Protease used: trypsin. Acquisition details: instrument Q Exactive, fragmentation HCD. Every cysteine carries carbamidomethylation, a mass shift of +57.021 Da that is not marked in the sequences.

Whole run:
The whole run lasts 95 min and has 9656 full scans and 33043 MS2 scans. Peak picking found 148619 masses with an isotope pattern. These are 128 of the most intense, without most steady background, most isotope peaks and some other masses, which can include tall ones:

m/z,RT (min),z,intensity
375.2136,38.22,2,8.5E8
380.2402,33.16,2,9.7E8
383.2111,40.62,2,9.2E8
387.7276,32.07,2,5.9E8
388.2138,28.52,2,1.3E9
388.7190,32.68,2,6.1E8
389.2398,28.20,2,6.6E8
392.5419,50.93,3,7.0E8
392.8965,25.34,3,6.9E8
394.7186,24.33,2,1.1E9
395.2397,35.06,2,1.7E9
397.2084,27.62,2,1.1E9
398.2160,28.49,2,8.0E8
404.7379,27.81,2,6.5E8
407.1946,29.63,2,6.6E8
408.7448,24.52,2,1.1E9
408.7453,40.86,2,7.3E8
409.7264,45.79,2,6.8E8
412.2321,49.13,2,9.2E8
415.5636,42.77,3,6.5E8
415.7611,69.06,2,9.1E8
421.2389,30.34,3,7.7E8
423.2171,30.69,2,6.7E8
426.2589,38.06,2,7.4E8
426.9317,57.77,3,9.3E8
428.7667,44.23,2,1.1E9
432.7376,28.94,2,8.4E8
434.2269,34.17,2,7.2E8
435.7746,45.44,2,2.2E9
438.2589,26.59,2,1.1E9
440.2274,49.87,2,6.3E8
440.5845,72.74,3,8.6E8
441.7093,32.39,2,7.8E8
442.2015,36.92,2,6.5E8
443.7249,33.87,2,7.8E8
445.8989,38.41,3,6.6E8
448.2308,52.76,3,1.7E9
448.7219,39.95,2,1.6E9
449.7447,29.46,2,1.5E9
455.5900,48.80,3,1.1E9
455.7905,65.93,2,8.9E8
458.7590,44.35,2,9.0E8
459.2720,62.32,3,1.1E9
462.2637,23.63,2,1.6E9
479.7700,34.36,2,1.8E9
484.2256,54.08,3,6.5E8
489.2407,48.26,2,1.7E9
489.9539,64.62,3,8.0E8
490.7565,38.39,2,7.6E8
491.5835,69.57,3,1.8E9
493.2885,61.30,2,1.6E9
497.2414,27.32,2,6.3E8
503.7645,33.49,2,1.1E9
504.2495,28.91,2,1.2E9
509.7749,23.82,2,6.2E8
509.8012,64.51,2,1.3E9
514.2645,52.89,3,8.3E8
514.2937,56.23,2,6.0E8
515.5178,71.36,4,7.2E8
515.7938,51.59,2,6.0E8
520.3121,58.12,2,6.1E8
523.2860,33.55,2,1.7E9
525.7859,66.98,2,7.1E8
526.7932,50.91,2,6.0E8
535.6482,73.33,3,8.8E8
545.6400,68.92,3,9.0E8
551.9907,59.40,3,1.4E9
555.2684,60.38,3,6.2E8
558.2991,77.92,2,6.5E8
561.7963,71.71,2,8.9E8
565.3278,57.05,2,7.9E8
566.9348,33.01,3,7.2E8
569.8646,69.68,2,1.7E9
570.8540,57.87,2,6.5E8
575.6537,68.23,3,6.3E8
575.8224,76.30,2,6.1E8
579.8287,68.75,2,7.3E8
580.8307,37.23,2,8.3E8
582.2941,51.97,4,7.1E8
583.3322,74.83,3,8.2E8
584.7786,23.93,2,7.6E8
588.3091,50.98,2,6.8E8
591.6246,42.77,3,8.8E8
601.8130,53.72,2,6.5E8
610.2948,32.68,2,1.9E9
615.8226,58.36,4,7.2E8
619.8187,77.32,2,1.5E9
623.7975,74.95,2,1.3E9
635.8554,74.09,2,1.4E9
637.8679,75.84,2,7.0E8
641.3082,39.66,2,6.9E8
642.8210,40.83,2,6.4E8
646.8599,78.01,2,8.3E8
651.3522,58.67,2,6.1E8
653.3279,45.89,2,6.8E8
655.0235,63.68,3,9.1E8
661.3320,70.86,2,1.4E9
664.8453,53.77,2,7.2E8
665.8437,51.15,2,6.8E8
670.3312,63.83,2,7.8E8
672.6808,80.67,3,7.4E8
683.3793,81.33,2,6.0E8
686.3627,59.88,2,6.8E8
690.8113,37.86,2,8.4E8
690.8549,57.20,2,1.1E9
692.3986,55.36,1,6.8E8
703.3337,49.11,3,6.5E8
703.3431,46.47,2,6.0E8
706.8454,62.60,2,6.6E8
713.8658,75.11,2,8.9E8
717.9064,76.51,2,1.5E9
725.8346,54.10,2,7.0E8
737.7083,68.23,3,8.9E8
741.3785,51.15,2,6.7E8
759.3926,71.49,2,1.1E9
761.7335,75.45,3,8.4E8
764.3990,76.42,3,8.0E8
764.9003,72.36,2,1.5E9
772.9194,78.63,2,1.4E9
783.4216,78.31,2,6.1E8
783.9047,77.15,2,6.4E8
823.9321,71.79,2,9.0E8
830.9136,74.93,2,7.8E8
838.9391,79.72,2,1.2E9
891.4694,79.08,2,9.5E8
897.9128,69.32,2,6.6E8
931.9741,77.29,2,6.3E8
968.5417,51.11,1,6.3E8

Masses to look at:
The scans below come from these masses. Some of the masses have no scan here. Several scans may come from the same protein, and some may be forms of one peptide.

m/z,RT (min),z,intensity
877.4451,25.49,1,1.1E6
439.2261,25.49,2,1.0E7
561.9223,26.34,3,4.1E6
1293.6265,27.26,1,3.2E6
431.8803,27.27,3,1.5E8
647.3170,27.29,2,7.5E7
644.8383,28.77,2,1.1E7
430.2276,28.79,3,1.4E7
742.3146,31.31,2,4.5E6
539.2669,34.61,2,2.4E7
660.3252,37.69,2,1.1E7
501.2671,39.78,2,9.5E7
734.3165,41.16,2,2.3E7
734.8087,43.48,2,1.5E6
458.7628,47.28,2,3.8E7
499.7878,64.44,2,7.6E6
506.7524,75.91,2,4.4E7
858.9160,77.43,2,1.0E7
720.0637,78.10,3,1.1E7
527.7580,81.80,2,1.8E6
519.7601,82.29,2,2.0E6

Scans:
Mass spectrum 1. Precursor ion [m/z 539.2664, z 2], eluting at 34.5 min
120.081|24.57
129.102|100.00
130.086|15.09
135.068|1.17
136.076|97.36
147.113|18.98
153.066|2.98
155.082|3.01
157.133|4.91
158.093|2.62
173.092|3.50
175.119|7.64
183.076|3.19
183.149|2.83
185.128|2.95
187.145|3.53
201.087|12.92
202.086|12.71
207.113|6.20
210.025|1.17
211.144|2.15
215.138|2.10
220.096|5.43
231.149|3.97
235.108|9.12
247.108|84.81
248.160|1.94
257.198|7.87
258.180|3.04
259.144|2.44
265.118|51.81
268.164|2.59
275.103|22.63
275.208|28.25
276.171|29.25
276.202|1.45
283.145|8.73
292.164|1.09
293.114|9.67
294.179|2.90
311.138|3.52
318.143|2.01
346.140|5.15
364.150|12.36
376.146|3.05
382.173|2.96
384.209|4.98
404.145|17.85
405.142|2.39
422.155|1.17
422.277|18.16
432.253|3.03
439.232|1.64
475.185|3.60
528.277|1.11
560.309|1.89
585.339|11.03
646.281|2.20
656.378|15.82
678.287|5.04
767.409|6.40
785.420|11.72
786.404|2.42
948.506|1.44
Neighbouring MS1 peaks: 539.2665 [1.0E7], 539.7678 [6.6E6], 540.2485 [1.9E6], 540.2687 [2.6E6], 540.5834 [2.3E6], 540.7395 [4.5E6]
Peptide: EYEAYFKK [0.99]
Assignments:
129.102	y1-H2O+
136.076	immonium Y
265.118	a2+
276.171	int FK
275.208	y2+
120.081	immonium F
275.103	b2-H2O+
147.113	y1+
422.277	y3+
404.145	b3-H2O+
656.378	y5+
130.086	y1-NH3+
201.087	int EA
364.150	int YEA
785.420	y6+
585.339	y4+
293.114	b2+
235.108	int AY
283.145	int YF-CO
257.198	y2-H2O+
767.409	y6-H2O+
207.113	int AY-CO
346.140	int YEA-H2O
384.209	y6-H2O++
475.185	b4-H2O+
311.138	int YF
173.092	int EA-CO
183.076	int EA-H2O
258.180	y2-NH3+
439.232	int YFK
422.155	b3+

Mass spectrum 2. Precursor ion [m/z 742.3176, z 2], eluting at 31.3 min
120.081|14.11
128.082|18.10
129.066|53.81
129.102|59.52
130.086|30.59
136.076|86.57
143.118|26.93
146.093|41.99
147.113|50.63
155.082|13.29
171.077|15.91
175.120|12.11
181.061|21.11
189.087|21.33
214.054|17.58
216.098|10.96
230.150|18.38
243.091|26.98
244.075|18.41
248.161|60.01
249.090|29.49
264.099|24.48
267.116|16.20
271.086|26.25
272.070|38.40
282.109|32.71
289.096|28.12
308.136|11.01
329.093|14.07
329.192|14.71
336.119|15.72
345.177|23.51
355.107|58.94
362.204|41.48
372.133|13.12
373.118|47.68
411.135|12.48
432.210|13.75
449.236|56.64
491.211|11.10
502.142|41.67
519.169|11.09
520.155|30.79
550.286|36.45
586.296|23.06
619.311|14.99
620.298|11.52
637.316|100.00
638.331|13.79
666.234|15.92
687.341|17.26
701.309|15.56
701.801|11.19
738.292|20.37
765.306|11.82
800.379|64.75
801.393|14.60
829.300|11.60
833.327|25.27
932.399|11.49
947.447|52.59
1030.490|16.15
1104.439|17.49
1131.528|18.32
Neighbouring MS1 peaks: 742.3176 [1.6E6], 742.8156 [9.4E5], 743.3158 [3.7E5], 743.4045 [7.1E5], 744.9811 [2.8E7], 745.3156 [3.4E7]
Peptide: QCTM[+15.9949]FYSTSNTK [0.99]
Assignments:
637.316	y6+
136.076	immonium Y
800.379	y7+
248.161	y2+
129.102	y1-H2O+
449.236	y4+
947.447	y8+
147.113	y1+
373.118	b3-NH3+
362.204	y3+
272.070	b2-NH3+
550.286	y5+
520.155	b4-NH3+
130.086	y1-NH3+
249.090	int TM[+15.9949]
289.096	b2+
271.086	b2-H2O+
345.177	y3-NH3+
189.087	int ST
230.150	y2-H2O+
1131.528	y10-CH4SO+
1030.490	y9-CH4SO+
666.234	b5-H2O+
171.077	int ST-H2O
619.311	y6-H2O+
120.081	immonium F
432.210	y4-NH3+
372.133	b3-H2O+
829.300	b6-H2O+
519.169	b4-H2O+
216.098	int NT

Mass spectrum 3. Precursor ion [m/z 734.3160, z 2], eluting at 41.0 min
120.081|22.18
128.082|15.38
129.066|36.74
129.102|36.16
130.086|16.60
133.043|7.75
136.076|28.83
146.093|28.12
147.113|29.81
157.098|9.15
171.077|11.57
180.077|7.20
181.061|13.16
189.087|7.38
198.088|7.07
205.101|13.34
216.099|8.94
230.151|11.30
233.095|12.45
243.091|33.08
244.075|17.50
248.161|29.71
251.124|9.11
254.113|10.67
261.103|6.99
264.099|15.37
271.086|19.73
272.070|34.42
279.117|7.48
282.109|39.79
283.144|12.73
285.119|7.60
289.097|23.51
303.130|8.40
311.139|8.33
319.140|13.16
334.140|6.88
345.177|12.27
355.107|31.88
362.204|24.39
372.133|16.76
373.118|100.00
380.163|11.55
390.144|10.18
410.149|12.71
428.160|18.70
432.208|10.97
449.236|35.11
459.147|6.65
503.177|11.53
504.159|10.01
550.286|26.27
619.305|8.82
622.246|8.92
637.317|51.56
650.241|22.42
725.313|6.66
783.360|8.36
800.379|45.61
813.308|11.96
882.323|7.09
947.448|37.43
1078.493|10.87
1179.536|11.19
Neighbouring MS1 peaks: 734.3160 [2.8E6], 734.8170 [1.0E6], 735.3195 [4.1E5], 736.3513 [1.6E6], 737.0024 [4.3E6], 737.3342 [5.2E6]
Compared with scan 2, this peptide measures about 16.00 Da lighter. The peaks in common include scan 2's y1+, y2+, y3+, y4+, y5+, y6+, y7+ and y8+.
Peptide: QCTMFYSTSNTK [0.99]
Assignments:
373.118	b3-NH3+
637.317	y6+
800.379	y7+
947.448	y8+
129.102	y1-H2O+
449.236	y4+
272.070	b2-NH3+
147.113	y1+
248.161	y2+
136.076	immonium Y
550.286	y5+
362.204	y3+
289.097	b2+
650.241	b5-H2O+
120.081	immonium F
271.086	b2-H2O+
372.133	b3-H2O+
130.086	y1-NH3+
205.101	int TM-CO
283.144	int FY-CO
233.095	int TM
345.177	y3-NH3+
813.308	b6-H2O+
171.077	int ST-H2O
380.163	int TMF
503.177	b4-H2O+
230.151	y2-H2O+
1179.536	y10+
432.208	y4-NH3+
1078.493	y9+
390.144	b3+
504.159	b4-NH3+
251.124	int MF-CO
216.099	int NT
619.305	y6-H2O+
303.130	int TSN
783.360	y7-NH3+
311.139	int FY
133.043	immonium C(cam)
285.119	int TSN-H2O
279.117	int MF
189.087	int ST
198.088	int NT-H2O
261.103	a2+
725.313	parent-H2O++

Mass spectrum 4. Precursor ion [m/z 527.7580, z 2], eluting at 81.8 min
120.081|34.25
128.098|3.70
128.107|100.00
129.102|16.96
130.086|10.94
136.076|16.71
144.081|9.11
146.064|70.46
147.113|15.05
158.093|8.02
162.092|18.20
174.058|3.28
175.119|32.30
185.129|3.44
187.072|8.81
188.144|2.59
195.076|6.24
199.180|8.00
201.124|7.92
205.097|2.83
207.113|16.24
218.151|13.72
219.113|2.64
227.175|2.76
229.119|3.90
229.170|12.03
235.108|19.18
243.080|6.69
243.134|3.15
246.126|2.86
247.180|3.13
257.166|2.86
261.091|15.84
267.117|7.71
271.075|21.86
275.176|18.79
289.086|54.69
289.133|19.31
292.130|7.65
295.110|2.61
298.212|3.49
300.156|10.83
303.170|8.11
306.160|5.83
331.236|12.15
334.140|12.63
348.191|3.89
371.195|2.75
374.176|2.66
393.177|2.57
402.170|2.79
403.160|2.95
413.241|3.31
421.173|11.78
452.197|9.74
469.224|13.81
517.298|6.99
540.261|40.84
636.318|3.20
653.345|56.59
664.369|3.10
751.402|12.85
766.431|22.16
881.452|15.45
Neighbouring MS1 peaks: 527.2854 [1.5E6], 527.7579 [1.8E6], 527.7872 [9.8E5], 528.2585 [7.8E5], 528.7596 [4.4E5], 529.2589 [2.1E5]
Peptide: [+42.0106]-MDILAYMR [0.85]
Assignments:
146.064	a1+
653.345	y5+
289.086	b2+
540.261	y4+
175.119	y1+
766.431	y6+
271.075	b2-H2O+
289.133	y2-NH3+
235.108	int AY
136.076	immonium Y
207.113	int AY-CO
261.091	a2+
881.452	y7+
469.224	y3+
452.197	y3-NH3+
158.093	y1-NH3+
199.180	int IL-CO
201.124	int DI-CO
267.117	int YM-CO
306.160	y2+
229.119	int DI
348.191	int LAY
298.212	int ILA
185.129	int LA
413.241	int DILA
174.058	b1+
636.318	y5-NH3+
402.170	b3+
227.175	int IL
374.176	a3+
295.110	int YM

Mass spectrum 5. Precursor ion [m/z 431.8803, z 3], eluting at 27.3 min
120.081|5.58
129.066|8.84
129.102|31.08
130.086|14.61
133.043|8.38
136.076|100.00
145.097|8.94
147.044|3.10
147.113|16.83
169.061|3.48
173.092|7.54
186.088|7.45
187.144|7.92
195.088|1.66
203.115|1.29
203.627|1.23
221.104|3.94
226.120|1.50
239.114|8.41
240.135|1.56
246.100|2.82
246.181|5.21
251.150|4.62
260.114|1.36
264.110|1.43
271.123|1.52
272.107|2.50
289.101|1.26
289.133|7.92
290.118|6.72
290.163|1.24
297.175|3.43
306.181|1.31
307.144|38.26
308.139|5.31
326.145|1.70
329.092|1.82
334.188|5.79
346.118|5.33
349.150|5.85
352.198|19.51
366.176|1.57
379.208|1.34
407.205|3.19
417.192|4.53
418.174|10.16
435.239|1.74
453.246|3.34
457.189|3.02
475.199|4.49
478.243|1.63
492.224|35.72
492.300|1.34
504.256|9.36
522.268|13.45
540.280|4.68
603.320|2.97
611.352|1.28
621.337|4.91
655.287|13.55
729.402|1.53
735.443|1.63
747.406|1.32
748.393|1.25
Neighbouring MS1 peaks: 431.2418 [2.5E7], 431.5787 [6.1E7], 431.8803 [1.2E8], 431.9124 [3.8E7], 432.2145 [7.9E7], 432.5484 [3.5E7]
Peptide: TLHTSVYGQCK [0.99]
Assignments:
136.076	immonium Y
307.144	y2+
492.224	y4+
129.102	y1-H2O+
352.198	b3+
147.113	y1+
130.086	y1-NH3+
655.287	y5+
522.268	b5-H2O+
418.174	y3-NH3+
239.114	int HT
133.043	immonium C(cam)
187.144	a2+
289.133	y2-H2O+
186.088	int GQ
290.118	y2-NH3+
349.150	int YGQ
334.188	b3-H2O+
346.118	int GQC
621.337	b6-H2O+
540.280	b5+
251.150	int LH
417.192	y3-H2O+
475.199	y4-NH3+
221.104	int HT-H2O
453.246	b4+
435.239	b4-H2O+
326.145	int HTS

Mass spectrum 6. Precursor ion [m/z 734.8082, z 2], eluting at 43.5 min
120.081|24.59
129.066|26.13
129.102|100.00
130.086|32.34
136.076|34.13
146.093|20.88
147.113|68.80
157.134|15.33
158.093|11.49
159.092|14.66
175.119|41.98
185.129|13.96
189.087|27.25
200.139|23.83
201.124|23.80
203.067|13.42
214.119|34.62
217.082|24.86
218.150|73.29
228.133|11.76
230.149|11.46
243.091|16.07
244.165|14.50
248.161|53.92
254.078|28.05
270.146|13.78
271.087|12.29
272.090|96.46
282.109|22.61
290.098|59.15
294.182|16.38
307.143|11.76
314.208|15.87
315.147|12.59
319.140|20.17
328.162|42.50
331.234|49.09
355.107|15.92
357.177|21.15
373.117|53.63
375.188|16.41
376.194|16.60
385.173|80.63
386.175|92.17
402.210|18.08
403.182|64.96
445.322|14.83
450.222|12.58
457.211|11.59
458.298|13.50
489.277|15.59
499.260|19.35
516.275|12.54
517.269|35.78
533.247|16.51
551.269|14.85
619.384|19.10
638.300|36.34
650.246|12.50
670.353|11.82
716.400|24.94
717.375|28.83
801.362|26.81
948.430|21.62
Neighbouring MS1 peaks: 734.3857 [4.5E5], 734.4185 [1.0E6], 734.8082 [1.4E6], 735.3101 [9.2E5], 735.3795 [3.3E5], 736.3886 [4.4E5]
Relative to scan 3, this peptide measures about 0.98 Da heavier. The peaks in common include that scan's y1+ and y2+. Shifted by that mass: scan 3's y4+ to 450.222, y5+ to 551.269, y6+ to 638.300, y7+ to 801.362, y8+ to 948.430.
Peptide: QCTMFYSTSN[+0.9840]TK [0.99]
Assignments:
129.102	y1-H2O+
147.113	y1+
248.161	y2+
373.117	b3-NH3+
638.300	y6+
136.076	immonium Y
130.086	y1-NH3+
801.362	y7+
120.081	immonium F
948.430	y8+
551.269	y5+
450.222	y4+
650.246	b5-H2O+
271.087	b2-H2O+
230.149	y2-H2O+

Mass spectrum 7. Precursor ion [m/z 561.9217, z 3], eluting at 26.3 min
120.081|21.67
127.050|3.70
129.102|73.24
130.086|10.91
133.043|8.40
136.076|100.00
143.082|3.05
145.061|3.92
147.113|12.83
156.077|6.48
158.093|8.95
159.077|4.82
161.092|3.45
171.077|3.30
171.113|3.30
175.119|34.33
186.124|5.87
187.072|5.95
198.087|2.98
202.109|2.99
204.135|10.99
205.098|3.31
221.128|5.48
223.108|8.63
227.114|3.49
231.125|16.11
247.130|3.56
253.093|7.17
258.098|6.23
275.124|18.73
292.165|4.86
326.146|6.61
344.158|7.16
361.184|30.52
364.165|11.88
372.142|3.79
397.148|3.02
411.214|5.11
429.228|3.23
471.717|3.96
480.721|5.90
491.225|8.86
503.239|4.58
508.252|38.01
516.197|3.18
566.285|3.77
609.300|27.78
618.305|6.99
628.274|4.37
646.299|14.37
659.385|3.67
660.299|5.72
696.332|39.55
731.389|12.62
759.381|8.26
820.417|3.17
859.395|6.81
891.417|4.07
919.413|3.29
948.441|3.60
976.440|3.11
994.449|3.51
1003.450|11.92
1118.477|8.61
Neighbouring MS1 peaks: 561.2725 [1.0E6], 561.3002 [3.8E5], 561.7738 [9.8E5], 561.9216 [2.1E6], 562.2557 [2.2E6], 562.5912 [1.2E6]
Peptide: YKHHDGSYSTFGER [0.98]
Assignments:
136.076	immonium Y
696.332	y6+
508.252	y4+
175.119	y1+
361.184	y3+
609.300	y5+
120.081	immonium F
275.124	int HH
1003.450	y9+
158.093	y1-NH3+
491.225	y4-NH3+
1118.477	y10+
253.093	int HD
344.158	y3-NH3+
859.395	y7+
187.072	int GE
411.214	b3-H2O+
292.165	b2+
159.077	int GE-CO
628.274	y11++
145.061	int GS
566.285	b4+
127.050	int GS-H2O
247.130	int HH-CO
205.098	int FG
429.228	b3+
397.148	int HDGS

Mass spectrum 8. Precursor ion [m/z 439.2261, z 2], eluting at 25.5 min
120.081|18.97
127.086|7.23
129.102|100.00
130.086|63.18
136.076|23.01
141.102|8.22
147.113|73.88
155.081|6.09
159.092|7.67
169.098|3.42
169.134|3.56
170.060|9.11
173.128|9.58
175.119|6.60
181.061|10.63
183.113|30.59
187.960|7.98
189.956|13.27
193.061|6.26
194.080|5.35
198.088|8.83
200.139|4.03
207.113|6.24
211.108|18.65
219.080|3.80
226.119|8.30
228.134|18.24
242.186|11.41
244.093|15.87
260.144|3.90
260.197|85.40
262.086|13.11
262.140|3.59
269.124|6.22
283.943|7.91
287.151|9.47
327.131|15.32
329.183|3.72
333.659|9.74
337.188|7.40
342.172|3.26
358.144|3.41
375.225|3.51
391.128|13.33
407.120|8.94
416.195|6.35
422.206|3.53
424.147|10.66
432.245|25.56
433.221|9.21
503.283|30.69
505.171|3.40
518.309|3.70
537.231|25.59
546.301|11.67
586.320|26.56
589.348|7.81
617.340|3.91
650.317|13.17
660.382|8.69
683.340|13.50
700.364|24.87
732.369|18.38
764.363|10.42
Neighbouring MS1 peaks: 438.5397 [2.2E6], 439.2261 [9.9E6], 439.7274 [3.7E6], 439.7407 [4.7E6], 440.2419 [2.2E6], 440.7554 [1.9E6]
Peptide: LNM[+15.9949]AGDLK [0.99]
Assignments:
129.102	y1-H2O+
260.197	y2+
147.113	y1+
130.086	y1-NH3+
503.283	y5+
586.320	y6-CH4SO+
432.245	y4+
700.364	y7-CH4SO+
211.108	b2-NH3+
228.134	b2+
244.093	int AGD
391.128	int M[+15.9949]AGD
650.317	y6+
242.186	y2-H2O+
764.363	y7+
200.139	a2+
375.225	y3+
358.144	b3-NH3+
Probably mixed in: FREIADK (2+), giving y2+ 262.140, b3+ 433.221, b4+ 546.301, b5+ 617.340, b6+ 732.369

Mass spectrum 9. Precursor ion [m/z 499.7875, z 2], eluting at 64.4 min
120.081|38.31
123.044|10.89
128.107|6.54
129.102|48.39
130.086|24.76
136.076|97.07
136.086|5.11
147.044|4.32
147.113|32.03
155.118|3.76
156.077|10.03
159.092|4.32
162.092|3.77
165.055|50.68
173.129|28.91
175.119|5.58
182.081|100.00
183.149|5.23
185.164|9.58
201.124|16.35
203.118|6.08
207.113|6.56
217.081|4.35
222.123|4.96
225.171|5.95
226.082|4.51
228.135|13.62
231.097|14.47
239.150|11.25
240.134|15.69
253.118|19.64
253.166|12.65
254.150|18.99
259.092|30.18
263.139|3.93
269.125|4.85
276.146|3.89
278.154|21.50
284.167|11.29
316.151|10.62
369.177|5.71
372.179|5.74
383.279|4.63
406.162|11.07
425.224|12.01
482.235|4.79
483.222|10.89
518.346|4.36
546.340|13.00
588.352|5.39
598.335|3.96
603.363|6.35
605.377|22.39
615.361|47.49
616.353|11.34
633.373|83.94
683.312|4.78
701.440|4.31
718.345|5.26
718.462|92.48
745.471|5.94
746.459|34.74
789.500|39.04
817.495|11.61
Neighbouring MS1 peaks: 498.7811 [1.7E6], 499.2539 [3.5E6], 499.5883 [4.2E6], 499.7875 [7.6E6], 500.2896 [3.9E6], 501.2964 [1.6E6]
Peptide: RILYSIAY [0.98]
Assignments:
182.081	y1+
136.076	immonium Y
718.462	a6+
633.373	b5+
615.361	b5-H2O+
789.500	a7+
746.459	b6+
605.377	a5+
253.118	y2+
546.340	b4+
253.166	b2-NH3+
817.495	b7+
616.353	b5-NH3+
383.279	b3+
518.346	a4+

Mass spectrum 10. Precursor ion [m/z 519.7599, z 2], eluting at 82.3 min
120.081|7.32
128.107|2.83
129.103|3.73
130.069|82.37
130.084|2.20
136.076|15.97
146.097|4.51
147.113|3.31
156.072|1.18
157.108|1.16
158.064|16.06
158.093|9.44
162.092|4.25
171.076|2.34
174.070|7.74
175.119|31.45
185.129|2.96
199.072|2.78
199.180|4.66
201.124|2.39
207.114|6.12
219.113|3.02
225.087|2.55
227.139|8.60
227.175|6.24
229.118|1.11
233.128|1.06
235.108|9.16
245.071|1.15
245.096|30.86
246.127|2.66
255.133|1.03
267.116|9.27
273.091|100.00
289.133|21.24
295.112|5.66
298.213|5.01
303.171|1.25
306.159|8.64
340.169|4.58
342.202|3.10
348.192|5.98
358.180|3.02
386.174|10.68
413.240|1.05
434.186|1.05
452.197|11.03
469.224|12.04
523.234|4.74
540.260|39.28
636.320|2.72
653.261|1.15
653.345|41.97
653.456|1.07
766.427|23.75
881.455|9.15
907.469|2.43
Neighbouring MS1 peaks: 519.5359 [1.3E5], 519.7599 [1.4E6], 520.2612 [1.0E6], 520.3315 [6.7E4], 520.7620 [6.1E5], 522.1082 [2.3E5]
Compared with scan 4, this peptide measures about 16.00 Da lighter. Recurring here: scan 4's y1+, y2+, y3+, y4+, y5+, y6+ and y7+. Shifted by that mass: scan 4's b1+ to 158.064, b2+ to 273.091, b3+ to 386.174.
Peptide: [+26.0157]-MDILAYMR [0.90]
Assignments:
273.091	b2+
130.069	a1+
653.345	y5+
540.260	y4+
175.119	y1+
245.096	a2+
766.427	y6+
289.133	y2-NH3+
158.064	b1+
136.076	immonium Y
469.224	y3+
452.197	y3-NH3+
386.174	b3+
158.093	y1-NH3+
267.116	int YM-CO
235.108	int AY
881.455	y7+
306.159	y2+
227.175	int IL
207.114	int AY-CO
348.192	int LAY
295.112	int YM
298.213	int ILA
523.234	y4-NH3+
199.180	int IL-CO
342.202	int DIL
358.180	a3+
185.129	int LA
636.320	y5-NH3+
201.124	int DI-CO
157.108	y1-H2O+
229.118	int DI
413.240	int DILA

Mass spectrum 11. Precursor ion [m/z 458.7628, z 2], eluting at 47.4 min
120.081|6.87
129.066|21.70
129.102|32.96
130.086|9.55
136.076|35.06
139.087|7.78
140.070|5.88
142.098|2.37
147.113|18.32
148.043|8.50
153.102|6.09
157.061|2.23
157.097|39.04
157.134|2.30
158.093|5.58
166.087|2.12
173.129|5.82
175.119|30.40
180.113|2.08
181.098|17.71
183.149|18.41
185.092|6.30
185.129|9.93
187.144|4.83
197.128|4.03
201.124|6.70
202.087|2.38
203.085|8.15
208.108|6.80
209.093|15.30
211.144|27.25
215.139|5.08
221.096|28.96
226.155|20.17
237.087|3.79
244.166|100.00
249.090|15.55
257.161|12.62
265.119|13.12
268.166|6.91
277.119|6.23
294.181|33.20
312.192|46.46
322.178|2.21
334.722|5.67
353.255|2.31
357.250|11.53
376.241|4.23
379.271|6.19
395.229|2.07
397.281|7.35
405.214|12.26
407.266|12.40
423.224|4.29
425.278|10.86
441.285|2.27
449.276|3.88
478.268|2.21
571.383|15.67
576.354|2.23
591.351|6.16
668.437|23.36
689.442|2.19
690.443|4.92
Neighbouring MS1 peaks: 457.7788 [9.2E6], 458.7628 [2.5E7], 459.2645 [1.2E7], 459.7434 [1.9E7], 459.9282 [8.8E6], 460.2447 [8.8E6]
Peptide: M[+15.9949]TPLTLPK [0.99]
Assignments:
244.166	y2+
312.192	int TPL
294.181	int TPL-H2O
129.102	y1-H2O+
221.096	a2+
668.437	y6+
226.155	y2-H2O+
147.113	y1+
571.383	y5+
249.090	b2+
357.250	y3+
425.278	int PLTL
130.086	y1-NH3+
185.092	b2-CH4SO+
334.722	y6++
376.241	y7-H2O++
395.229	b4-CH4SO+

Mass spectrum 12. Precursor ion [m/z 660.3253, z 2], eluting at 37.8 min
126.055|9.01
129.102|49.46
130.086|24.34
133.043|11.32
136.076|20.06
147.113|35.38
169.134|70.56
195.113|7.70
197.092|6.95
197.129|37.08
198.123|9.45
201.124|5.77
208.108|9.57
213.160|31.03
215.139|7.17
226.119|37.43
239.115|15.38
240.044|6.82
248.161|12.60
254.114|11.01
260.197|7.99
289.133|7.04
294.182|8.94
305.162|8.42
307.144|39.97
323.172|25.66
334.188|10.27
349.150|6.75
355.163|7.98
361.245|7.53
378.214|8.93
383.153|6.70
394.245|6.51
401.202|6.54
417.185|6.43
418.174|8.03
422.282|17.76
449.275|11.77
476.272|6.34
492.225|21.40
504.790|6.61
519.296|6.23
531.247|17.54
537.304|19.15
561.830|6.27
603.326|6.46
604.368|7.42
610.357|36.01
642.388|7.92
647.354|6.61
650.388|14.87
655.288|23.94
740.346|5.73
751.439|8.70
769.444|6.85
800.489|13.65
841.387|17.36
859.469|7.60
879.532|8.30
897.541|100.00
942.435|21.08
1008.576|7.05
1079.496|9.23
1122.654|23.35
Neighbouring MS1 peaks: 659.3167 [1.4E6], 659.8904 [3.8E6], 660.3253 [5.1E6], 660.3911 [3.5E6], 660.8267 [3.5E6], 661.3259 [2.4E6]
Compared with scan 5, the neutral mass is about 26.02 Da heavier. Recurring here: scan 5's y1+, y2+, y4+ and y5+. Shifted by that mass: scan 5's b3+ to 378.214.
Peptide: [+26.0157]-TLHTSVYGQCK [0.85]
Assignments:
129.102	y1-H2O+
307.144	y2+
147.113	y1+
213.160	a2+
130.086	y1-NH3+
655.288	y5+
492.225	y4+
942.435	y8+
136.076	immonium Y
531.247	y9-H2O++
841.387	y7+
133.043	immonium C(cam)
1079.496	y9+
378.214	b3+
418.174	y3-NH3+
289.133	y2-H2O+
349.150	int YGQ
647.354	b6-H2O+

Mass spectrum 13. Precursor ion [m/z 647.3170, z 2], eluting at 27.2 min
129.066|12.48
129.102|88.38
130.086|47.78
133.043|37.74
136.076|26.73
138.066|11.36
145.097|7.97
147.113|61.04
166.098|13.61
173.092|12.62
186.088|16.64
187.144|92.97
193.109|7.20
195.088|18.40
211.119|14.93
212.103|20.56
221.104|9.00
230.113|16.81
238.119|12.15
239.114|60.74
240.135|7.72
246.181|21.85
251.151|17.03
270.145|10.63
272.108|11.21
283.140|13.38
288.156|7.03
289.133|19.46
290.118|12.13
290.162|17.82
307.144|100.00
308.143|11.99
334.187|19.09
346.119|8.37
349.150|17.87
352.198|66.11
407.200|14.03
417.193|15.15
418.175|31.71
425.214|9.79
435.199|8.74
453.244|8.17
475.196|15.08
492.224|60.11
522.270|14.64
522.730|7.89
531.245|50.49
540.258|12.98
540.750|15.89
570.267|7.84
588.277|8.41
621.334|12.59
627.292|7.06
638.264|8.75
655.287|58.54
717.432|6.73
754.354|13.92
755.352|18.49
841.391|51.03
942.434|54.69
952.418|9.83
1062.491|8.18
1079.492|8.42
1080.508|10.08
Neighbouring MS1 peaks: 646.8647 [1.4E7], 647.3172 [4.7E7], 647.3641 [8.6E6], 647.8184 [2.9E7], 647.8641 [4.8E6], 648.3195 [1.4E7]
Same neutral mass as scan 5, at another charge and at about the same time. The peaks in common include scan 5's b3+, b4+, y1+, y2+, y4+ and y5+.
Peptide: TLHTSVYGQCK [0.99]
Assignments:
307.144	y2+
187.144	a2+
129.102	y1-H2O+
352.198	b3+
147.113	y1+
239.114	int HT
492.224	y4+
655.287	y5+
942.434	y8+
841.391	y7+
531.245	y9-H2O++
130.086	y1-NH3+
133.043	immonium C(cam)
418.175	y3-NH3+
136.076	immonium Y
289.133	y2-H2O+
334.187	b3-H2O+
349.150	int YGQ
251.151	int LH
186.088	int GQ
417.193	y3-H2O+
475.196	y4-NH3+
211.119	int HT-CO
522.270	b5-H2O+
754.354	y6+
621.334	b6-H2O+
290.118	y2-NH3+
270.145	int TSV-H2O
425.214	int HTSV
221.104	int HT-H2O
638.264	y5-NH3+
435.199	y3+
1079.492	y9+
588.277	y10-NH3++
346.119	int GQC
453.244	b4+
288.156	int TSV

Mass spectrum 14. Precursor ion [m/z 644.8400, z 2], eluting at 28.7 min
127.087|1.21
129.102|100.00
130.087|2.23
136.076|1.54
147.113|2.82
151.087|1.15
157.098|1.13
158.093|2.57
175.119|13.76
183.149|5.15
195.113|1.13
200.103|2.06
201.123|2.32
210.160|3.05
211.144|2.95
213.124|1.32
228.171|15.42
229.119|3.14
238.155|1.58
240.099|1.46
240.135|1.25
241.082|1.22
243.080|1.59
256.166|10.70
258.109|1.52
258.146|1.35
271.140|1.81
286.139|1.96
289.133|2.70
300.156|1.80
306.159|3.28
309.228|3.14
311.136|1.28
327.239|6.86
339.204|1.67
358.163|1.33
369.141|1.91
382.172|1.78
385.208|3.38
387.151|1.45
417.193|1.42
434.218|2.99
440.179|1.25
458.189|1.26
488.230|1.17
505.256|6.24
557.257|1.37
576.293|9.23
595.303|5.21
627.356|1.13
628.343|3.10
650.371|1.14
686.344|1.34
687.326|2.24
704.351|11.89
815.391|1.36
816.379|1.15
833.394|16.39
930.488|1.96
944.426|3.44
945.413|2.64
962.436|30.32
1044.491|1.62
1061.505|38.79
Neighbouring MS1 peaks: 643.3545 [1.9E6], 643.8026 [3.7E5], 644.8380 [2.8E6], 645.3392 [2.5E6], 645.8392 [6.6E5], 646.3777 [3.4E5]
Peptide: VKVEEQAAQMR [0.99]
Assignments:
1061.505	y9+
962.436	y8+
833.394	y7+
228.171	b2+
175.119	y1+
704.351	y6+
576.293	y5+
327.239	b3+
505.256	y4+
595.303	y10++
944.426	y8-H2O+
306.159	y2+
309.228	b3-H2O+
229.119	int VE
210.160	b2-H2O+
434.218	y3+
211.144	b2-NH3+
289.133	y2-NH3+
945.413	y8-NH3+
158.093	y1-NH3+
201.123	int VE-CO
687.326	y6-NH3+
200.103	int QA
369.141	int EEQ-H2O
271.140	int QAA
258.109	int EQ
240.099	int EQ-H2O
387.151	int EEQ
815.391	y7-H2O+
358.163	int VEE
458.189	int EEQA
488.230	y4-NH3+

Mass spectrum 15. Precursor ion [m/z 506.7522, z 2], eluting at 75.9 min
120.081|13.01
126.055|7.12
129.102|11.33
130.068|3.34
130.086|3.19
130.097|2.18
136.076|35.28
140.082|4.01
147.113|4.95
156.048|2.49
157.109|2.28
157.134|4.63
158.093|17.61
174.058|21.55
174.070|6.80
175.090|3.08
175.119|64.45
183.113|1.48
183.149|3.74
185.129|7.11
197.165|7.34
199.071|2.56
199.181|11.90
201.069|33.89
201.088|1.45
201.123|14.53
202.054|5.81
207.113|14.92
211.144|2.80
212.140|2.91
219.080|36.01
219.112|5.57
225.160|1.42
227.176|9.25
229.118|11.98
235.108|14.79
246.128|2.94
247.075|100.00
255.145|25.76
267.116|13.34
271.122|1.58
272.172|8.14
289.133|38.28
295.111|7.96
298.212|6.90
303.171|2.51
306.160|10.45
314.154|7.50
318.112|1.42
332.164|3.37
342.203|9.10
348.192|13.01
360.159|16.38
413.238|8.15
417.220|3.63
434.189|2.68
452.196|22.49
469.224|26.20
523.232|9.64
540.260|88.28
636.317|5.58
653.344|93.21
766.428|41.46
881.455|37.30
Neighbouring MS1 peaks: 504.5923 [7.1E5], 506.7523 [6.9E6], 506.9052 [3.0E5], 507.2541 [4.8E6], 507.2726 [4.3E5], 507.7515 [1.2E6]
Relative to scan 10, the neutral mass is about 26.02 Da lighter. The peaks in common include that scan's y1+, y2+, y3+, y4+, y5+, y6+ and y7+. Shifted by that mass: that scan's b2+ to 247.075, b3+ to 360.159.
Peptide: MDILAYMR [0.99]
Assignments:
247.075	b2+
653.344	y5+
540.260	y4+
175.119	y1+
766.428	y6+
289.133	y2-NH3+
881.455	y7+
219.080	a2+
136.076	immonium Y
469.224	y3+
452.196	y3-NH3+
158.093	y1-NH3+
360.159	b3+
207.113	int AY-CO
235.108	int AY
201.123	int DI-CO
267.116	int YM-CO
348.192	int LAY
229.118	int DI
199.181	int IL-CO
306.160	y2+
523.232	y4-NH3+
227.176	int IL
342.203	int DIL
413.238	int DILA
295.111	int YM
185.129	int LA
298.212	int ILA
636.317	y5-NH3+
157.134	int LA-CO
332.164	a3+
157.109	y1-H2O+

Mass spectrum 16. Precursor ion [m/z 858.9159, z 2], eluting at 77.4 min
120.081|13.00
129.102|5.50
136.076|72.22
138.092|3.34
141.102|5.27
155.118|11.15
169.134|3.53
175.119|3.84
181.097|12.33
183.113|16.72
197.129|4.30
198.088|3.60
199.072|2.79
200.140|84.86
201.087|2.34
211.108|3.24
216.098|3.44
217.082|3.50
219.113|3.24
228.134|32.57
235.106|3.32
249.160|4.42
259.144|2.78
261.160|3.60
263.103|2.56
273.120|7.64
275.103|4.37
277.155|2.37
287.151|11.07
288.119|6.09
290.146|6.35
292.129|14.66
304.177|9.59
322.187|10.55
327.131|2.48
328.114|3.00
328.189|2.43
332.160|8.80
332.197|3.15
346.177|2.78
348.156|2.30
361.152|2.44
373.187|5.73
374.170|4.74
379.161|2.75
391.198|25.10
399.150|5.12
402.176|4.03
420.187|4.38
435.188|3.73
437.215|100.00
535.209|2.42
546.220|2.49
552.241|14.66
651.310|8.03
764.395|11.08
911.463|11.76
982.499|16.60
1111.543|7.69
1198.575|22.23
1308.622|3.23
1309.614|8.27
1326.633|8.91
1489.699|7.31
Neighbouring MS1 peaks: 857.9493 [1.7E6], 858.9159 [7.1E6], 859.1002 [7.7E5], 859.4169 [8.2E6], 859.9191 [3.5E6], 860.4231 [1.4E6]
Peptide: NLYQSEAFLVDFRD [0.99]
Assignments:
437.215	y3+
200.140	a2+
136.076	immonium Y
228.134	b2+
391.198	b3+
1198.575	y10+
982.499	y8+
292.129	int YQ
552.241	y4+
120.081	immonium F
911.463	y7+
764.395	y6+
304.177	int FR
1326.633	y11+
1309.614	y11-NH3+
651.310	y5+
1111.543	y9+
273.120	y2-NH3+
1489.699	y12+
290.146	y2+
288.119	int SEA
373.187	b3-H2O+
374.170	b3-NH3+
249.160	int LY-CO
420.187	y3-NH3+
435.188	int SEAF
198.088	int QS-H2O
261.160	int FL
217.082	int SE
216.098	int QS
235.106	int DF-CO
211.108	b2-NH3+
219.113	int AF
1308.622	y11-H2O+
332.197	int AFL
199.072	int SE-H2O
379.161	int YQS
263.103	int DF
361.152	int YQS-H2O
328.189	int LVD
277.155	int LY
201.087	int EA
348.156	int EAF

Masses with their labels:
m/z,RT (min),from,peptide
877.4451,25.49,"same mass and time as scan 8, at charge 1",LNM[+15.9949]AGDLK
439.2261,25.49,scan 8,LNM[+15.9949]AGDLK
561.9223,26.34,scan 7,YKHHDGSYSTFGER
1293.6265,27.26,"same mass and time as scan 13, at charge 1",TLHTSVYGQCK
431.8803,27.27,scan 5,TLHTSVYGQCK
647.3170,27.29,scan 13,TLHTSVYGQCK
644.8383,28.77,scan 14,VKVEEQAAQMR
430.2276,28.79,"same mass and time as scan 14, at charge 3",VKVEEQAAQMR
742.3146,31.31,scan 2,QCTM[+15.9949]FYSTSNTK
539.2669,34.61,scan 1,EYEAYFKK
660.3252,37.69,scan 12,[+26.0157]-TLHTSVYGQCK
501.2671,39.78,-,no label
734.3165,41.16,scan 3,QCTMFYSTSNTK
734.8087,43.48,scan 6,QCTMFYSTSN[+0.9840]TK
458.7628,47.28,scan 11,M[+15.9949]TPLTLPK
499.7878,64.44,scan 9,RILYSIAY
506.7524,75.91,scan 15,MDILAYMR
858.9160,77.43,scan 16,NLYQSEAFLVDFRD
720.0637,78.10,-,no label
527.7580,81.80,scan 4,[+42.0106]-MDILAYMR
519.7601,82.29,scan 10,[+26.0157]-MDILAYMR